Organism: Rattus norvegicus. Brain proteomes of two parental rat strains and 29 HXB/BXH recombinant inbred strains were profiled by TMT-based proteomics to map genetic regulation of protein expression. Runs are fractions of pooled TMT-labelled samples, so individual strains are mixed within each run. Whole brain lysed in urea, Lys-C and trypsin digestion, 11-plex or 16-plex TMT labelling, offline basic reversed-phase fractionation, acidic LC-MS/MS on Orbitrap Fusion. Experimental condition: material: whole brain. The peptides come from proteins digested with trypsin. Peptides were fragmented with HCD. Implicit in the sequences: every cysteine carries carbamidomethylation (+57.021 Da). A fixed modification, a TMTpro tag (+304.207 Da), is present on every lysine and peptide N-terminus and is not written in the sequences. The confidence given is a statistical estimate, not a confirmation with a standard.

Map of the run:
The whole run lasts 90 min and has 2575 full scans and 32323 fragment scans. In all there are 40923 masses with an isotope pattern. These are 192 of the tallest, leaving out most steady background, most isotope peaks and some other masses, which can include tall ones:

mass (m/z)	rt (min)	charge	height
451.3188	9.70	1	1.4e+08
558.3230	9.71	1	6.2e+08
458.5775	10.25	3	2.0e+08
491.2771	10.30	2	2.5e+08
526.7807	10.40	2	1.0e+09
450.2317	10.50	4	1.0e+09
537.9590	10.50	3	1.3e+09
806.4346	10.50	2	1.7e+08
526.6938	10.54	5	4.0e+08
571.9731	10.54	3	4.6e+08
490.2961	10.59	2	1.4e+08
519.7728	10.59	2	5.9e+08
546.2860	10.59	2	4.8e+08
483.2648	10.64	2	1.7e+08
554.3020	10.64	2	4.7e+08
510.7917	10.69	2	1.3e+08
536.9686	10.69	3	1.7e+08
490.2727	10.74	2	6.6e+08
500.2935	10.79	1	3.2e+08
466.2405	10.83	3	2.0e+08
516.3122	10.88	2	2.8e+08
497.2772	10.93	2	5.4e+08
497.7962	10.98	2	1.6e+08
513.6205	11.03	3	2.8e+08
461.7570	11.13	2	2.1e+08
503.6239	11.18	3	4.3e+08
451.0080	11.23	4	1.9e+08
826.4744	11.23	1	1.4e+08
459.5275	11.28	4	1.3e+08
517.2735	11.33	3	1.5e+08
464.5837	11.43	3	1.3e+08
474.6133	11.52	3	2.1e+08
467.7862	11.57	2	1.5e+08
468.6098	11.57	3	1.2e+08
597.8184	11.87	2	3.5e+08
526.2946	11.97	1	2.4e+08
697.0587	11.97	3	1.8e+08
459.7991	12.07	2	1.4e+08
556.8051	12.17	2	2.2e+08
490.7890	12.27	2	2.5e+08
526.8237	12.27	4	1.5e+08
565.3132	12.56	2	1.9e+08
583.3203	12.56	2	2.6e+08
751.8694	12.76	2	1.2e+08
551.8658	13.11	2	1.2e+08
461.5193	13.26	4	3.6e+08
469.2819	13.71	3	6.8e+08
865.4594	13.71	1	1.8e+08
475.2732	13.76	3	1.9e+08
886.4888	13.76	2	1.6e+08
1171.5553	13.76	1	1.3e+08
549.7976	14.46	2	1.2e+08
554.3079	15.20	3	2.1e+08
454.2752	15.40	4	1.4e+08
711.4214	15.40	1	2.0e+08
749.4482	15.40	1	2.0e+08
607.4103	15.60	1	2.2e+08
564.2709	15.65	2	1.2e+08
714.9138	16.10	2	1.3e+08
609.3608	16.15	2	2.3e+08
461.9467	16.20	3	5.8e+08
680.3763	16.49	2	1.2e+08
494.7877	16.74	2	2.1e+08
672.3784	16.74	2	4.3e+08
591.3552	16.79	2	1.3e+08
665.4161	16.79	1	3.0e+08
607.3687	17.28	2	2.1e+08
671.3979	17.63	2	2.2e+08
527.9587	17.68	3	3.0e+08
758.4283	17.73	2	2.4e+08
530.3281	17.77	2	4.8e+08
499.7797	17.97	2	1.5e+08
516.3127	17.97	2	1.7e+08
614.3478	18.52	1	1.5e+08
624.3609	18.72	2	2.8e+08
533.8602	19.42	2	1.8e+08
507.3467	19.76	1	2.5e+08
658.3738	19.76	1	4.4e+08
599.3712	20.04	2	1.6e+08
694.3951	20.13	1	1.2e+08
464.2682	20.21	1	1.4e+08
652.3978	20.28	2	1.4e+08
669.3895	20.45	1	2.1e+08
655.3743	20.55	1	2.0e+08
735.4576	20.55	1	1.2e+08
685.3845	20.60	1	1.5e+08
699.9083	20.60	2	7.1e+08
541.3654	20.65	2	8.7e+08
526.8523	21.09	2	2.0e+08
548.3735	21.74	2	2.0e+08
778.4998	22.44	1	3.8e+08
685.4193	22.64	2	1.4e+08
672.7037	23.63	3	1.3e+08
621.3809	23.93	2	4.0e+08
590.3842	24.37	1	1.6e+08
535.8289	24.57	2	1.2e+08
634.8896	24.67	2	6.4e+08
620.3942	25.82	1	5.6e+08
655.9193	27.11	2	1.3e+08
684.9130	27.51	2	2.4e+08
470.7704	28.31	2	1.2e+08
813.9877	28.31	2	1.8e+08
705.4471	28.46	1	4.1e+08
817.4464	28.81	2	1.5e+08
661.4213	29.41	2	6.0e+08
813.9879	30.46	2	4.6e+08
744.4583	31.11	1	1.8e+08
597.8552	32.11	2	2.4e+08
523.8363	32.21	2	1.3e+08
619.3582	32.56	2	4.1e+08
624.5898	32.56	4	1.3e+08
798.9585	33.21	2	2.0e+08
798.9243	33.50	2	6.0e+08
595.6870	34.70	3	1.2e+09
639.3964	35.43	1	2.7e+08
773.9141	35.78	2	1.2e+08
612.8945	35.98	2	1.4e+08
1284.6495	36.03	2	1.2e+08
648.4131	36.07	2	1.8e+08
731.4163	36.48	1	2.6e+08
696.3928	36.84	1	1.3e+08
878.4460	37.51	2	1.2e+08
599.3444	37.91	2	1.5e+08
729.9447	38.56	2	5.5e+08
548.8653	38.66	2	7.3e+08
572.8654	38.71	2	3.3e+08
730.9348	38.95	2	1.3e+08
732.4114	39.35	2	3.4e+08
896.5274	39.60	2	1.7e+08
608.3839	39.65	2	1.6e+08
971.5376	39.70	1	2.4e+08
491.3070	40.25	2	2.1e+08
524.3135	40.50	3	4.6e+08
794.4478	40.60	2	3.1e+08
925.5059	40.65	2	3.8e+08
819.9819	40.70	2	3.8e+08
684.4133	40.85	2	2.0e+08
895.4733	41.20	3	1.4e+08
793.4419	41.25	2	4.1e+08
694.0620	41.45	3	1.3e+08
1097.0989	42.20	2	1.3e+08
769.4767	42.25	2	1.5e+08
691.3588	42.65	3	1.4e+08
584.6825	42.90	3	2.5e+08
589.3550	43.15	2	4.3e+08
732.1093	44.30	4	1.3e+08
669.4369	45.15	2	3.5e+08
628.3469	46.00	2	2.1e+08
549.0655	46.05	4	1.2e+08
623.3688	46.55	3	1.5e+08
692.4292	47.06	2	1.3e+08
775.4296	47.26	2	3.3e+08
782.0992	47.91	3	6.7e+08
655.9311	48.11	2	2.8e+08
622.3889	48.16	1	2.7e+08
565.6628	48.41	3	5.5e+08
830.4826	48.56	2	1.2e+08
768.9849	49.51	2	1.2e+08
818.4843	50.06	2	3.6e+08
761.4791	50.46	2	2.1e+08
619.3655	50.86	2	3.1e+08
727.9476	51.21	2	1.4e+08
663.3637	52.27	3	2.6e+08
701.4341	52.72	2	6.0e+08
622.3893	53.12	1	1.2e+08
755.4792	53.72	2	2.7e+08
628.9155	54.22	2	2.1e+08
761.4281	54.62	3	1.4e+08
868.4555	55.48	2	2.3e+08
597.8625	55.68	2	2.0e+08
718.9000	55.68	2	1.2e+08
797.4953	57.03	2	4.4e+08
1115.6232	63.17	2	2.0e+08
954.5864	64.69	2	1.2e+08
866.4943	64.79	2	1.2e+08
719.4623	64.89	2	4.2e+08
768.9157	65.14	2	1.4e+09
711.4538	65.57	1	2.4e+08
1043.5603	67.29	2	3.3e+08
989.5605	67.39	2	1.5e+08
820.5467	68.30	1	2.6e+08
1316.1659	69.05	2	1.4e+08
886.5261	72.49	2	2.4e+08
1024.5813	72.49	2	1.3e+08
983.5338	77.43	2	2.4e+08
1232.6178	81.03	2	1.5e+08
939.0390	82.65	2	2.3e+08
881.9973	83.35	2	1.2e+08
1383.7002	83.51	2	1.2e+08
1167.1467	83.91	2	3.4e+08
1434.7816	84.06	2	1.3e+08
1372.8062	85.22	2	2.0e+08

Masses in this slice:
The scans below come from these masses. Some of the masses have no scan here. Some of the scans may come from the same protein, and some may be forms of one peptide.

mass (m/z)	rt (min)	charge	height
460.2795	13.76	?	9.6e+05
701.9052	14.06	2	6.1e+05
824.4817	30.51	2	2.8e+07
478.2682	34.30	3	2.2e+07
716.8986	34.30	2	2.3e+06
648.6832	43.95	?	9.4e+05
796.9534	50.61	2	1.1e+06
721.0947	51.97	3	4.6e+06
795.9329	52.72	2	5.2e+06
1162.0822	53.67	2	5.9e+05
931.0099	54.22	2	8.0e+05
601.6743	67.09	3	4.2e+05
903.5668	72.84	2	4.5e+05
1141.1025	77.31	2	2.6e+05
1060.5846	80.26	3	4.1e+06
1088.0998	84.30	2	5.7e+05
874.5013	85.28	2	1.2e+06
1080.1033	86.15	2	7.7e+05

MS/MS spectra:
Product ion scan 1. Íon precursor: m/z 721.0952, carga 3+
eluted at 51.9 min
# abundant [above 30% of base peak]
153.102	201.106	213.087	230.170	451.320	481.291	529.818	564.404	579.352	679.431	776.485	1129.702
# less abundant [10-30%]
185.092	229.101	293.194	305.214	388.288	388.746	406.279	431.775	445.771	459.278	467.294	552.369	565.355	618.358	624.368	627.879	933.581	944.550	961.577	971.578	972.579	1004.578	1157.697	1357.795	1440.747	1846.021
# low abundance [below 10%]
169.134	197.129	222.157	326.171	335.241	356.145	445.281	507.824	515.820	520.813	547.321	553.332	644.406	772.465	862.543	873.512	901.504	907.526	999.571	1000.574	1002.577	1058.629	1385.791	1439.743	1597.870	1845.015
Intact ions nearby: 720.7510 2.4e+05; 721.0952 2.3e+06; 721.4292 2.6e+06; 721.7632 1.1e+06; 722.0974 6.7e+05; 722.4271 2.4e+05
Assignments:
451.320 → y1 +K
564.404 → y2 +L
679.431 → y3 +D
776.485 → y4 +P
388.746 → y4^2+
907.526 → y5 +M
1004.578 → y6 +P
445.771 → b5^2+
961.577 → b6 +A
481.291 → b6^2+
1058.629 → b7 +P
529.818 → b7^2+
1157.697 → b8 +V
579.352 → b8^2+
627.879 → b9^2+ +P
1385.791 → b10 +M
1597.870 → b12 +PD
644.406 → b3-NH3
772.465 → b4-NH3
873.512 → b5-NH3
944.550 → b6-NH3
520.813 → b7-H2O^2+
933.581 → a6
1129.702 → a8
1357.795 → a10
169.134 → int PV-CO
185.092 → int PD-CO
197.129 → int PV
201.106 → int PM-CO
213.087 → int PD
229.101 → int PM
326.171 → int PDL
305.214 → whole tag
Leading candidate: SRLQTAPVPMPDLK
Probability correct: 99%
From: Microtubule-associated protein tau (Mapt, P19332)

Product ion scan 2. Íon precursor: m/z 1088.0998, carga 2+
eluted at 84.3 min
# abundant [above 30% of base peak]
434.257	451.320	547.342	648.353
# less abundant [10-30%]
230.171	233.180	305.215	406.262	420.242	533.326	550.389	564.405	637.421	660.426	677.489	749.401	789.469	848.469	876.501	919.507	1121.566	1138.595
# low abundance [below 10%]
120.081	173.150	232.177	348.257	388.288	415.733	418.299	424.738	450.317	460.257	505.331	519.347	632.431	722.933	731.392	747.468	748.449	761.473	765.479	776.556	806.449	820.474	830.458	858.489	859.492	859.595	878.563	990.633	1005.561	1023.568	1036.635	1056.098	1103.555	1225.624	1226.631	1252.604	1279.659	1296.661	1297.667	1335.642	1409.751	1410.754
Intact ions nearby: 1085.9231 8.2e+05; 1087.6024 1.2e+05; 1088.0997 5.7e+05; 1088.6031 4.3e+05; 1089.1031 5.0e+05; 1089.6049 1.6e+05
Assignments:
451.320 → y1 +K
564.405 → y2 +L
677.489 → y3 +L
776.556 → y4 +V
420.242 → b1 +D
533.326 → b2 +L
648.353 → b3 +D
749.401 → b4 +T
848.469 → b5 +V
919.507 → b6 +A
1121.566 → b8 +SD
1252.604 → b9 +M
859.595 → y5-CH4SO
990.633 → y6-CH4SO
731.392 → b4-H2O
830.458 → b5-H2O
1103.555 → b8-H2O
1335.642 → b10-CH4SO
505.331 → a2
820.474 → a5
1056.098 → parent-CH4SO^2+
305.215 → whole tag
Leading candidate: DLDTVASDMM(ox)VLLK
Probability correct: 95%
Next best: DLDTVASDM(ox)MVLLK - 5%
Positional isomers that this scan does not fully resolve.
From: Retinoid-inducible serine carboxypeptidase (Scpep1, Q920A6)

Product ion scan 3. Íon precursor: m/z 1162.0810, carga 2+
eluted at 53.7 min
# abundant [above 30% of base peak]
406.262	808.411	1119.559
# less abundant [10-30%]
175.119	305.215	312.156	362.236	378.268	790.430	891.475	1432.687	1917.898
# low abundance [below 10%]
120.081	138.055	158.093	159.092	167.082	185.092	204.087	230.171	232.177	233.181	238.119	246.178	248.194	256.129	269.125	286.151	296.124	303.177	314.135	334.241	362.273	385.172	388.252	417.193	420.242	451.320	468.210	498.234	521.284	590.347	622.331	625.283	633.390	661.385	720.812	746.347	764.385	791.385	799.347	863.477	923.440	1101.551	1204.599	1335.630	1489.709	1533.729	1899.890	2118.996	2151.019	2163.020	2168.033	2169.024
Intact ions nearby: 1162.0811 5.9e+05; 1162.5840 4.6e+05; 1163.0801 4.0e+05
Assignments:
175.119 → y1 +R
303.177 → y2 +Q
521.284 → y4 +FA
622.331 → y5 +T
808.411 → y6 +W
923.440 → y7 +D
1119.559 → y9 +PV
1335.630 → y11 +SE
1432.687 → y12 +P
1533.729 → y13 +T
1917.898 → y17
406.262 → b1 +T
590.347 → b3 +PS
661.385 → b4 +A
790.430 → b5 +E
891.475 → b6 +T
1204.599 → b9 +PSE
158.093 → y1-NH3
286.151 → y2-NH3
791.385 → y6-NH3
1101.551 → y9-H2O
1899.890 → y17-H2O
378.268 → a1
633.390 → a4
863.477 → a6
167.082 → int PS-H2O
185.092 → int PS
238.119 → int PSA-H2O
256.129 → int PSA
296.124 → int PSE-H2O
312.156 → int PVD
314.135 → int PSE
385.172 → int PSAE
498.234 → int PVDW
625.283 → int PSEPVD
746.347 → int PVDWTF
120.081 → imm F
159.092 → imm W
305.215 → whole tag
Leading candidate: TPSAETPSEPVDWTFAQR
Probability correct: 99%
From: Kinesin-like protein KIF1B (Kif1b, O88658)

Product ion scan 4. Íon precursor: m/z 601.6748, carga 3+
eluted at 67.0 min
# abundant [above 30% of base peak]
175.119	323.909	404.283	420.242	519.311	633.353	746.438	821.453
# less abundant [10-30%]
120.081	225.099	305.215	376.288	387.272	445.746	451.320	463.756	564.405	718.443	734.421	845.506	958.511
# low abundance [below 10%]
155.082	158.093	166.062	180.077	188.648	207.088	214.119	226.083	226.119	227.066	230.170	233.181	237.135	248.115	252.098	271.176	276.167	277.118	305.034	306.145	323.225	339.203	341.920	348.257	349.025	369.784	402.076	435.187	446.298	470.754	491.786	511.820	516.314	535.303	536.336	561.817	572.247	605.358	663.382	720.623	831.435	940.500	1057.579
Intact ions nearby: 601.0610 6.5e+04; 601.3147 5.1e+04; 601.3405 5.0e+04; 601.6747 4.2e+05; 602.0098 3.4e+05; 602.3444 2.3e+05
Assignments:
175.119 → y1 +R
387.272 → y3 +VL
516.314 → y4 +E
663.382 → y5 +F
734.421 → y6 +A
821.453 → y7 +S
958.511 → y8 +H
1057.579 → y9 +V
420.242 → b1 +D
519.311 → b2 +V
633.353 → b3 +N
746.438 → b4 +L
845.506 → b5 +V
491.786 → b6^2+ +H
535.303 → b7^2+ +S
158.093 → y1-NH3
271.176 → y2-NH3
940.500 → y8-H2O
470.754 → y8-H2O^2+
561.817 → b8-H2O^2+
605.358 → a3
718.443 → a4
207.088 → int HS-H2O
214.119 → int VN
225.099 → int HS
237.135 → int VH
277.118 → int FE
306.145 → int SAF
435.187 → int SAFE
120.081 → imm F
305.215 → whole tag
Leading candidate: DVNLVHSAFEVLR
Probability correct: 99%
From: Folliculin (Flcn, Q76JQ2)

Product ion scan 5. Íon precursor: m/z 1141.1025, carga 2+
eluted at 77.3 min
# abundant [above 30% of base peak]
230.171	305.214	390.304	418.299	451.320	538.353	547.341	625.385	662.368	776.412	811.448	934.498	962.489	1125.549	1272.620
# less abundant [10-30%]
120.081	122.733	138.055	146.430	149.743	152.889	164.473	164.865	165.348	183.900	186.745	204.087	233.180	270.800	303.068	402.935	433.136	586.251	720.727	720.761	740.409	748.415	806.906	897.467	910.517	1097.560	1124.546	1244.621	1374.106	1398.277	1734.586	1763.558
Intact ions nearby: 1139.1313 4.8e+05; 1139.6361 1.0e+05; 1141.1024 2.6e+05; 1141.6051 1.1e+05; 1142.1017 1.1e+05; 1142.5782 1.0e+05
Assignments:
451.320 → y1 +K
538.353 → y2 +S
625.385 → y3 +S
740.409 → y4 +D
811.448 → y5 +A
910.517 → y6 +V
418.299 → b1 +I
547.341 → b2 +E
662.368 → b3 +D
776.412 → b4 +N
962.489 → b5 +W
1125.549 → b6 +Y
1272.620 → b7 +F
390.304 → a1
748.415 → a4
934.498 → a5
1097.560 → a6
1244.621 → a7
120.081 → imm F
305.214 → whole tag
Leading candidate: IEDNWYFVVADSSK
Probability correct: 99%
From: Leucine-rich glioma-inactivated protein 1 (Lgi1, Q8K4Y5)

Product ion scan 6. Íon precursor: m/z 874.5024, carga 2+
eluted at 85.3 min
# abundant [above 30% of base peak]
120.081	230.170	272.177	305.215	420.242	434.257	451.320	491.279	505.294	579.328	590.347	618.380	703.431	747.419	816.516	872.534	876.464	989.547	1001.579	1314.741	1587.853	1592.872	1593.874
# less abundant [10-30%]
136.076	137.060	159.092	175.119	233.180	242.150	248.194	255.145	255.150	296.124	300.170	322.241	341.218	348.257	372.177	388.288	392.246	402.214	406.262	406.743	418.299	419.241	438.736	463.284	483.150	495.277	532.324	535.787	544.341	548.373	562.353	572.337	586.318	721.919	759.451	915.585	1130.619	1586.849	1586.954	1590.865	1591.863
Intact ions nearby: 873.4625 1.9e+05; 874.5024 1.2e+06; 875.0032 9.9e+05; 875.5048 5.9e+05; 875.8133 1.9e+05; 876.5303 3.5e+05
Assignments:
175.119 → y1 +R
419.241 → y3 +FP
532.324 → y4 +L
759.451 → y6 +VQ
872.534 → y7 +L
1001.579 → y8 +E
1130.619 → y9 +E
1314.741 → y11 +AI
434.257 → b1 +E
505.294 → b2 +A
618.380 → b3 +I
747.419 → b4 +E
876.464 → b5 +E
989.547 → b6 +L
255.145 → y2-NH3
402.214 → y3-NH3
406.262 → a1
341.218 → int LVQ
372.177 → int IEE
120.081 → imm F
305.215 → whole tag
Leading candidate: EAIEELVQLFPR
Probability correct: 99%
From: Serine/threonine kinase 19 (AABR07044389.1, A0A8I6AJX3)

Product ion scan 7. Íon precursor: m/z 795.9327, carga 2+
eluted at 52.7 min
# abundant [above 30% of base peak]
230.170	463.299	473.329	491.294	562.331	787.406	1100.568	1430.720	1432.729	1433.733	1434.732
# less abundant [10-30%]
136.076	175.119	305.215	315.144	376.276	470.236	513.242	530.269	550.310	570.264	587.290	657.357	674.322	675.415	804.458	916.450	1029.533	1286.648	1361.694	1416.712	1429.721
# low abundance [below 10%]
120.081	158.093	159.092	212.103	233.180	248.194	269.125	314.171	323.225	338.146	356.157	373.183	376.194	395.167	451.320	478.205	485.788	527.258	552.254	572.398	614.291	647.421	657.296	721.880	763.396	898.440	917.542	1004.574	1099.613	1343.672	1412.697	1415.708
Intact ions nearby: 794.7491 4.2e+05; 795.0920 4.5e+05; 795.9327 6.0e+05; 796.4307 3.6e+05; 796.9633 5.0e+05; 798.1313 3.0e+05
Assignments:
175.119 → y1 +R
376.194 → y4 +GGS
530.269 → y6 +PG
587.290 → y7 +G
674.322 → y8 +S
787.406 → y9 +L
916.450 → y10 +E
1029.533 → y11 +I
1100.568 → y12 +A
491.294 → b1 +W
562.331 → b2 +A
675.415 → b3 +I
804.458 → b4 +E
917.542 → b5 +L
1004.574 → b6 +S
158.093 → y1-NH3
513.242 → y6-NH3
570.264 → y7-NH3
657.296 → y8-NH3
898.440 → y10-H2O
463.299 → a1
647.421 → a3
212.103 → int GPG
269.125 → int GPGG
314.171 → int AIE
356.157 → int PGGGS
159.092 → imm W
305.215 → whole tag
Leading candidate: WAIELSGPGGGSR
Probability correct: 99%
From: ER membrane protein complex subunit 4 (Emc4, A6HP48)

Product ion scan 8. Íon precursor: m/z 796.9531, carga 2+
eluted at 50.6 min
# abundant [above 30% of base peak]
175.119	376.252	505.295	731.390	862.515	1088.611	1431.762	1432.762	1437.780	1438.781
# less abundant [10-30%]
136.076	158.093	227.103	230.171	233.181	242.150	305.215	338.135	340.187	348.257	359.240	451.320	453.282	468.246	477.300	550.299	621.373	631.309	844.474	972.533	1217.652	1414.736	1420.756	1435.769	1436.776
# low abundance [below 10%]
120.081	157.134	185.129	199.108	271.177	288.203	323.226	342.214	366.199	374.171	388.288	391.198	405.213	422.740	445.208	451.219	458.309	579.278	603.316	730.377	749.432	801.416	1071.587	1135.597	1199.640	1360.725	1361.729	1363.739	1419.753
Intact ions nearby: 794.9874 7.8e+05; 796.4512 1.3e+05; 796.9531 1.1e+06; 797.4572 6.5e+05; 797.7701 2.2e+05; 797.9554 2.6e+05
Assignments:
175.119 → y1 +R
288.203 → y2 +I
359.240 → y3 +A
458.309 → y4 +V
1088.611 → y10
1217.652 → y11 +E
376.252 → b1 +A
505.295 → b2 +E
1135.597 → b8
158.093 → y1-NH3
271.177 → y2-NH3
342.214 → y3-NH3
1071.587 → y10-NH3
1199.640 → y11-H2O
348.257 → a1
477.300 → a2
305.215 → whole tag
Leading candidate: AELLAEM(ox)GVAIR
Probability correct: 70%
Next best: EALLAEM(ox)GVAIR - 5%
Two adjacent residues could be the other way round.

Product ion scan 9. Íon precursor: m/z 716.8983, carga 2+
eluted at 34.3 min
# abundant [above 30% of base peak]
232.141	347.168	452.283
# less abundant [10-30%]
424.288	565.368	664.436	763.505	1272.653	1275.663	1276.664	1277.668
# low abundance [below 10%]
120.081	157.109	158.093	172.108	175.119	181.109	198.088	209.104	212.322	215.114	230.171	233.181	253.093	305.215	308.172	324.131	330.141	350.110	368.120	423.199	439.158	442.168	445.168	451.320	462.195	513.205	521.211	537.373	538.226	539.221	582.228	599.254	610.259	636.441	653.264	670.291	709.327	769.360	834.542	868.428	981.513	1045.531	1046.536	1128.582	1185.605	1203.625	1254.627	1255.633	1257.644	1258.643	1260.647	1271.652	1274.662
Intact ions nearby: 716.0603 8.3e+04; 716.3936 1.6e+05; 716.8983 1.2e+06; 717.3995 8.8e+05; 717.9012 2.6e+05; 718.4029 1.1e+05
Assignments:
175.119 → y1 +R
232.141 → y2 +G
347.168 → y3 +D
462.195 → y4 +D
599.254 → y5 +H
670.291 → y6 +A
769.360 → y7 +V
868.428 → y8 +V
981.513 → y9 +L
452.283 → b1 +F
565.368 → b2 +L
664.436 → b3 +V
763.505 → b4 +V
834.542 → b5 +A
157.109 → y1-H2O
158.093 → y1-NH3
215.114 → y2-NH3
330.141 → y3-NH3
445.168 → y4-NH3
582.228 → y5-NH3
653.264 → y6-NH3
424.288 → a1
537.373 → a2
636.441 → a3
181.109 → int AH-CO
209.104 → int AH
253.093 → int HD
308.172 → int VAH
324.131 → int AHD
368.120 → int HDD
423.199 → int VAHD
439.158 → int AHDD
120.081 → imm F
305.215 → whole tag
Leading candidate: FLVVAHDDGR
Probability correct: 99%
From: Fascin (Fscn1, P85845)

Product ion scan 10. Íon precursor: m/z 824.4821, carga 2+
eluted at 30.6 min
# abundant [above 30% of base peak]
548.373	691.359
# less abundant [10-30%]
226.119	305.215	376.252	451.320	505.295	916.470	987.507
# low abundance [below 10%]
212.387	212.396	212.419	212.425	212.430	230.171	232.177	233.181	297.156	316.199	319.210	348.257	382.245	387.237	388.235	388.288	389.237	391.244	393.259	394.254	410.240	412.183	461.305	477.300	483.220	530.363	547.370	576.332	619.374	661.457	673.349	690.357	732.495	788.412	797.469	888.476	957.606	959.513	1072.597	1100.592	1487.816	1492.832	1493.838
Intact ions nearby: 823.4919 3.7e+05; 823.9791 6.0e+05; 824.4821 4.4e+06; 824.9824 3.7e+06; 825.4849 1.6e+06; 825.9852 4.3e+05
Assignments:
451.320 → y1 +K
548.373 → y2 +P
661.457 → y3 +I
732.495 → y4 +A
957.606 → y6 +PQ
376.252 → b1 +A
505.295 → b2 +E
576.332 → b3 +A
691.359 → b4 +D
788.412 → b5 +P
916.470 → b6 +Q
987.507 → b7 +A
1100.592 → b8 +I
530.363 → y2-H2O
673.349 → b4-H2O
348.257 → a1
477.300 → a2
888.476 → a6
959.513 → a7
1072.597 → a8
226.119 → int PQ
297.156 → int PQA
410.240 → int PQAI
412.183 → int ADPQ
305.215 → whole tag
Leading candidate: AEADPQAIPK
Probability correct: 99%
From: Methyl-CpG-binding protein 2 (Mecp2, Q00566)

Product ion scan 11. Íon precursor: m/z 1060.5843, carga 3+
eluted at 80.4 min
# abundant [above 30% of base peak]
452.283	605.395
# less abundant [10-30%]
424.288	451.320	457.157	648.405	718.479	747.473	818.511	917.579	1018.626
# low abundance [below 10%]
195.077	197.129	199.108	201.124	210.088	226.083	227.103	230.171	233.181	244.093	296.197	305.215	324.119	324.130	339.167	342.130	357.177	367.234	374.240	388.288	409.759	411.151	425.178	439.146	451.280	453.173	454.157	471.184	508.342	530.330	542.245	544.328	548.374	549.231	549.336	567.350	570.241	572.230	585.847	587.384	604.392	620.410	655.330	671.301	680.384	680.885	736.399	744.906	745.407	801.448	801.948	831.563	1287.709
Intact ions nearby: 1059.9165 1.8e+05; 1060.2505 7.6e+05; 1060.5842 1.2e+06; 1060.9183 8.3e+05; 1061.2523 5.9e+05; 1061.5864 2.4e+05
Assignments:
451.320 → y1 +K
508.342 → y2 +G
605.395 → y3 +P
718.479 → y4 +L
831.563 → y5 +L
1287.709 → y9
452.283 → b1 +F
549.336 → b2 +P
648.405 → b3 +V
747.473 → b4 +V
818.511 → b5 +A
917.579 → b6 +V
587.384 → y3-H2O
424.288 → a1
620.410 → a3
197.129 → int PV
199.108 → int PE-CO
226.083 → int NE-H2O
227.103 → int PE
244.093 → int NE
296.197 → int PVV
324.119 → int PED-H2O
339.167 → int NEL-H2O
342.130 → int PED
357.177 → int NEL
367.234 → int PVVA
457.157 → int PEDD
570.241 → int PEDDL
305.215 → whole tag
Leading candidate: FPVVAVM(ox)STGNELLNPEDDLLPGK
Probability correct: 90%
From: Gephyrin (Gphn, Q03555)

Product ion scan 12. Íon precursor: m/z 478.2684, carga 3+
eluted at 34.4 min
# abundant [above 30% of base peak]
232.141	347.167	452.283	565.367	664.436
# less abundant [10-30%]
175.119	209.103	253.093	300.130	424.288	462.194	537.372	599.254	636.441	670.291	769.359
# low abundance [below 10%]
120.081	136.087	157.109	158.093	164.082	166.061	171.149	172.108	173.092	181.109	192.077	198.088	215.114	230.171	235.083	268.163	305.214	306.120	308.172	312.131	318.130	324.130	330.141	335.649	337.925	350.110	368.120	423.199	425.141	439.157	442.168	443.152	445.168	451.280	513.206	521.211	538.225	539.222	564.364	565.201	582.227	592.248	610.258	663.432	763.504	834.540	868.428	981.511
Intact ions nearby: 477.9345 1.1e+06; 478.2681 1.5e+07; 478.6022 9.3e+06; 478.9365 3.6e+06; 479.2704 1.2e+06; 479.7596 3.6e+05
Same neutral mass as scan 9, in a different charge state and at about the same time. The peaks in common include scan 9's y2, y3, y4, y5, y6, y7, y8 and y9.
Assignments:
175.119 → y1 +R
232.141 → y2 +G
347.167 → y3 +D
462.194 → y4 +D
599.254 → y5 +H
300.130 → y5^2+
670.291 → y6 +A
335.649 → y6^2+
769.359 → y7 +V
868.428 → y8 +V
981.511 → y9 +L
452.283 → b1 +F
565.367 → b2 +L
664.436 → b3 +V
763.504 → b4 +V
834.540 → b5 +A
157.109 → y1-H2O
158.093 → y1-NH3
215.114 → y2-NH3
330.141 → y3-NH3
445.168 → y4-NH3
582.227 → y5-NH3
424.288 → a1
537.372 → a2
636.441 → a3
181.109 → int AH-CO
209.103 → int AH
253.093 → int HD
308.172 → int VAH
324.130 → int AHD
368.120 → int HDD
423.199 → int VAHD
425.141 → int HDDG
439.157 → int AHDD
120.081 → imm F
305.214 → whole tag
Leading candidate: FLVVAHDDGR
Probability correct: 99%
From: Fascin (Fscn1, P85845)

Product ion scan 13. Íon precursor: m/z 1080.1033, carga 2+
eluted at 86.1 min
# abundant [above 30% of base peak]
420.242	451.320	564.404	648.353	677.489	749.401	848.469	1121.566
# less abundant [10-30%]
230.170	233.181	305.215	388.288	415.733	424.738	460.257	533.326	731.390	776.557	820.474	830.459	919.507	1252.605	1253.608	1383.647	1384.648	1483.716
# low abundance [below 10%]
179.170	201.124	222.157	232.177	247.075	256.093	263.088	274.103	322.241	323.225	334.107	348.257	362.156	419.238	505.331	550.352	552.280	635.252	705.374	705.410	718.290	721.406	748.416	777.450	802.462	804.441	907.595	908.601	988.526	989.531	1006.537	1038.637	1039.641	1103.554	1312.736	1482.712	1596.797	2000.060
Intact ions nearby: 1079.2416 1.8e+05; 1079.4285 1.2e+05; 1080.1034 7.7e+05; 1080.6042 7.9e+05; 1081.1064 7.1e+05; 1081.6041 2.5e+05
Against scan 2, this peptide measures about 15.99 Da lighter. Shared peaks include scan 2's b5, b6, b8, b9, y1, y2, y3 and y4.
Assignments:
451.320 → y1 +K
564.404 → y2 +L
677.489 → y3 +L
776.557 → y4 +V
907.595 → y5 +M
1038.637 → y6 +M
420.242 → b1 +D
533.326 → b2 +L
648.353 → b3 +D
749.401 → b4 +T
848.469 → b5 +V
919.507 → b6 +A
1006.537 → b7 +S
1121.566 → b8 +D
1252.605 → b9 +M
1383.647 → b10 +M
1482.712 → b11 +V
731.390 → b4-H2O
830.459 → b5-H2O
988.526 → b7-H2O
1103.554 → b8-H2O
505.331 → a2
721.406 → a4
820.474 → a5
201.124 → int TV
247.075 → int DM
256.093 → int ASD-H2O
263.088 → int MM
274.103 → int ASD
334.107 → int SDM
362.156 → int MMV
305.215 → whole tag
908.601 → y5 isotope
989.531 → b7-H2O isotope
1253.608 → b9 isotope
1384.648 → b10 isotope
Leading candidate: DLDTVASDMMVLLK
Probability correct: 99%
From: Retinoid-inducible serine carboxypeptidase (Scpep1, Q920A6)

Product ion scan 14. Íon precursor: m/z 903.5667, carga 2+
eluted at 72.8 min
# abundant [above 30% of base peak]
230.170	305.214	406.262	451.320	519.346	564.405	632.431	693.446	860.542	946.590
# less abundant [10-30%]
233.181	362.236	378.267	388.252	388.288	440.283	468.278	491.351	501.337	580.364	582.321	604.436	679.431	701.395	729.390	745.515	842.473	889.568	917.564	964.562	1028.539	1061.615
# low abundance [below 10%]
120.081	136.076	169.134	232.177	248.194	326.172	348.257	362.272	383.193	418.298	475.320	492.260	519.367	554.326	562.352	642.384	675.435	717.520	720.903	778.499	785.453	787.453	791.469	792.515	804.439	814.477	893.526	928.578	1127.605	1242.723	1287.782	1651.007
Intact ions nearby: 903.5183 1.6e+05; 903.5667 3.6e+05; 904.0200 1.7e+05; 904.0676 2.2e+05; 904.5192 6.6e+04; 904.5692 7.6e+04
Assignments:
451.320 → y1 +K
564.405 → y2 +L
693.446 → y3 +E
792.515 → y4 +V
889.568 → y5 +P
946.590 → y6 +G
1061.615 → y7 +D
1287.782 → y9 +LI
406.262 → b1 +T
519.346 → b2 +L
632.431 → b3 +L
745.515 → b4 +I
860.542 → b5 +D
917.564 → b6 +G
1242.723 → b9 +PVE
675.435 → y3-H2O
928.578 → y6-H2O
501.337 → b2-H2O
378.267 → a1
491.351 → a2
604.436 → a3
717.520 → a4
326.172 → int PVE
383.193 → int IDGP
305.214 → whole tag
Leading candidate: TLLIDGPVELK
Probability correct: 99%
From: Rho GTPase-activating protein 20 (Arhgap20, Q6REY9)
Apparently also in the isolation window: YNFIADVVEK/2 at m/z 903.52, with y2 580.364, b2 582.321, y3 679.431, b3 729.390, y4 778.499, b4 842.473, y5 893.526, y6 964.562, b6 1028.539, b7 1127.605

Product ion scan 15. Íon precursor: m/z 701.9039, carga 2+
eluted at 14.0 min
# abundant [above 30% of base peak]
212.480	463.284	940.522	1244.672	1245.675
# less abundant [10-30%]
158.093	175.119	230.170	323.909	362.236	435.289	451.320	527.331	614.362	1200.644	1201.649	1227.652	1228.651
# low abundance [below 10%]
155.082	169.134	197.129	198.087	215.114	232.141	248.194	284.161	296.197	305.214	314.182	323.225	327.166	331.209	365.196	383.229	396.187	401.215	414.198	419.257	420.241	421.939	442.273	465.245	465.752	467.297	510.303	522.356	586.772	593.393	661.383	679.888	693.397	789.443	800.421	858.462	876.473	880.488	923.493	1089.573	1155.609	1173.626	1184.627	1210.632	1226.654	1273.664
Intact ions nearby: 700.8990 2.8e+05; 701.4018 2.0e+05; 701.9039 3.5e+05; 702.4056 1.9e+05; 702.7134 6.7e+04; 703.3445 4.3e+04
Assignments:
175.119 → y1 +R
232.141 → y2 +G
331.209 → y3 +V
527.331 → y5 +PV
614.362 → y6 +S
940.522 → y9 +PTQ
362.236 → b1 +G
463.284 → b2 +T
661.383 → b4 +PT
789.443 → b5 +Q
876.473 → b6 +S
158.093 → y1-NH3
215.114 → y2-NH3
314.182 → y3-NH3
510.303 → y5-NH3
923.493 → y9-NH3
858.462 → b6-H2O
435.289 → a2
284.161 → int SPV
296.197 → int PVV
327.166 → int PTQ
383.229 → int SPVV
414.198 → int PTQS
305.214 → whole tag
Leading candidate: GTPTQSPVVGR
Probability correct: 99%
From: Arf-GAP domain and FG repeat-containing protein 1 (Agfg1, Q4KLH5)

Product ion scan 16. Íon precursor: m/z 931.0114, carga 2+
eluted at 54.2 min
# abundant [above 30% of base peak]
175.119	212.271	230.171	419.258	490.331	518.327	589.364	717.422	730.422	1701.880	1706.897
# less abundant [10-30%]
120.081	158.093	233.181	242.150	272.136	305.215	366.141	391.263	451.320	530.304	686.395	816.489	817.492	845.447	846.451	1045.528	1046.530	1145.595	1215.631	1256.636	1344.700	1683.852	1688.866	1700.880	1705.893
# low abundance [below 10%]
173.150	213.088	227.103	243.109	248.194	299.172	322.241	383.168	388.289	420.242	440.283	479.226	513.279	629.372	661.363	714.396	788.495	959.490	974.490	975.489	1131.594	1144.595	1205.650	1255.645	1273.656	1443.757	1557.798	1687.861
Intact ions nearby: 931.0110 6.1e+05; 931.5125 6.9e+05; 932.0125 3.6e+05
Assignments:
175.119 → y1 +R
530.304 → y4 +LQN
629.372 → y5 +V
730.422 → y6 +T
845.447 → y7 +D
974.490 → y8 +E
1045.528 → y9 +A
1144.595 → y10 +V
419.258 → b1 +N
518.327 → b2 +V
589.364 → b3 +A
717.422 → b4 +Q
816.489 → b5 +V
1131.594 → b8 +AED
158.093 → y1-NH3
272.136 → y2-NH3
513.279 → y4-NH3
391.263 → a1
490.331 → a2
788.495 → a5
242.150 → int LQ
243.109 → int QN
299.172 → int VAQ
305.215 → whole tag
975.489 → y8 isotope
Leading candidate: NVAQVAEDTVLQNR
Probability correct: 99%
From: Talin 2 (Tln2, D3ZA84)

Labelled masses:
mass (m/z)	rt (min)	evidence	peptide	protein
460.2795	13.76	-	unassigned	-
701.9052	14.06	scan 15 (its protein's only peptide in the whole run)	GTPTQSPVVGR	Agfg1 (rests on one peptide)
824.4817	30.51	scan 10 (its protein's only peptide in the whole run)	AEADPQAIPK	Mecp2 (rests on one peptide)
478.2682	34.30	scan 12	FLVVAHDDGR	Fscn1
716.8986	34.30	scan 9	FLVVAHDDGR	Fscn1
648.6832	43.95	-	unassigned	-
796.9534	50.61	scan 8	AELLAEM(ox)GVAIR (uncertain)	-
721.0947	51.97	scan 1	SRLQTAPVPMPDLK	Mapt
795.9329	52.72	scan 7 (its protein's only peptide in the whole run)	WAIELSGPGGGSR	Emc4 (rests on one peptide)
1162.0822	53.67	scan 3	TPSAETPSEPVDWTFAQR	Kif1b
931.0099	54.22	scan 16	NVAQVAEDTVLQNR	Tln2
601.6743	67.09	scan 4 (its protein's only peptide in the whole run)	DVNLVHSAFEVLR	Flcn (rests on one peptide)
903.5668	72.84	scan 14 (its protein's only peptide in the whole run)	TLLIDGPVELK	Arhgap20 (rests on one peptide)
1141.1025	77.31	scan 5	IEDNWYFVVADSSK	Lgi1
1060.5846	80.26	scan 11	FPVVAVM(ox)STGNELLNPEDDLLPGK	Gphn
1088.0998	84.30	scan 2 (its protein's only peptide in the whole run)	DLDTVASDMM(ox)VLLK (site uncertain)	Scpep1 (rests on one peptide)
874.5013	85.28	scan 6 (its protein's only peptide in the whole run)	EAIEELVQLFPR	Serine/threonine kinase 19 (A0A8I6AJX3) (rests on one peptide)
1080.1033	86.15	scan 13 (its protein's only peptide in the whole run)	DLDTVASDMMVLLK	Scpep1 (rests on one peptide)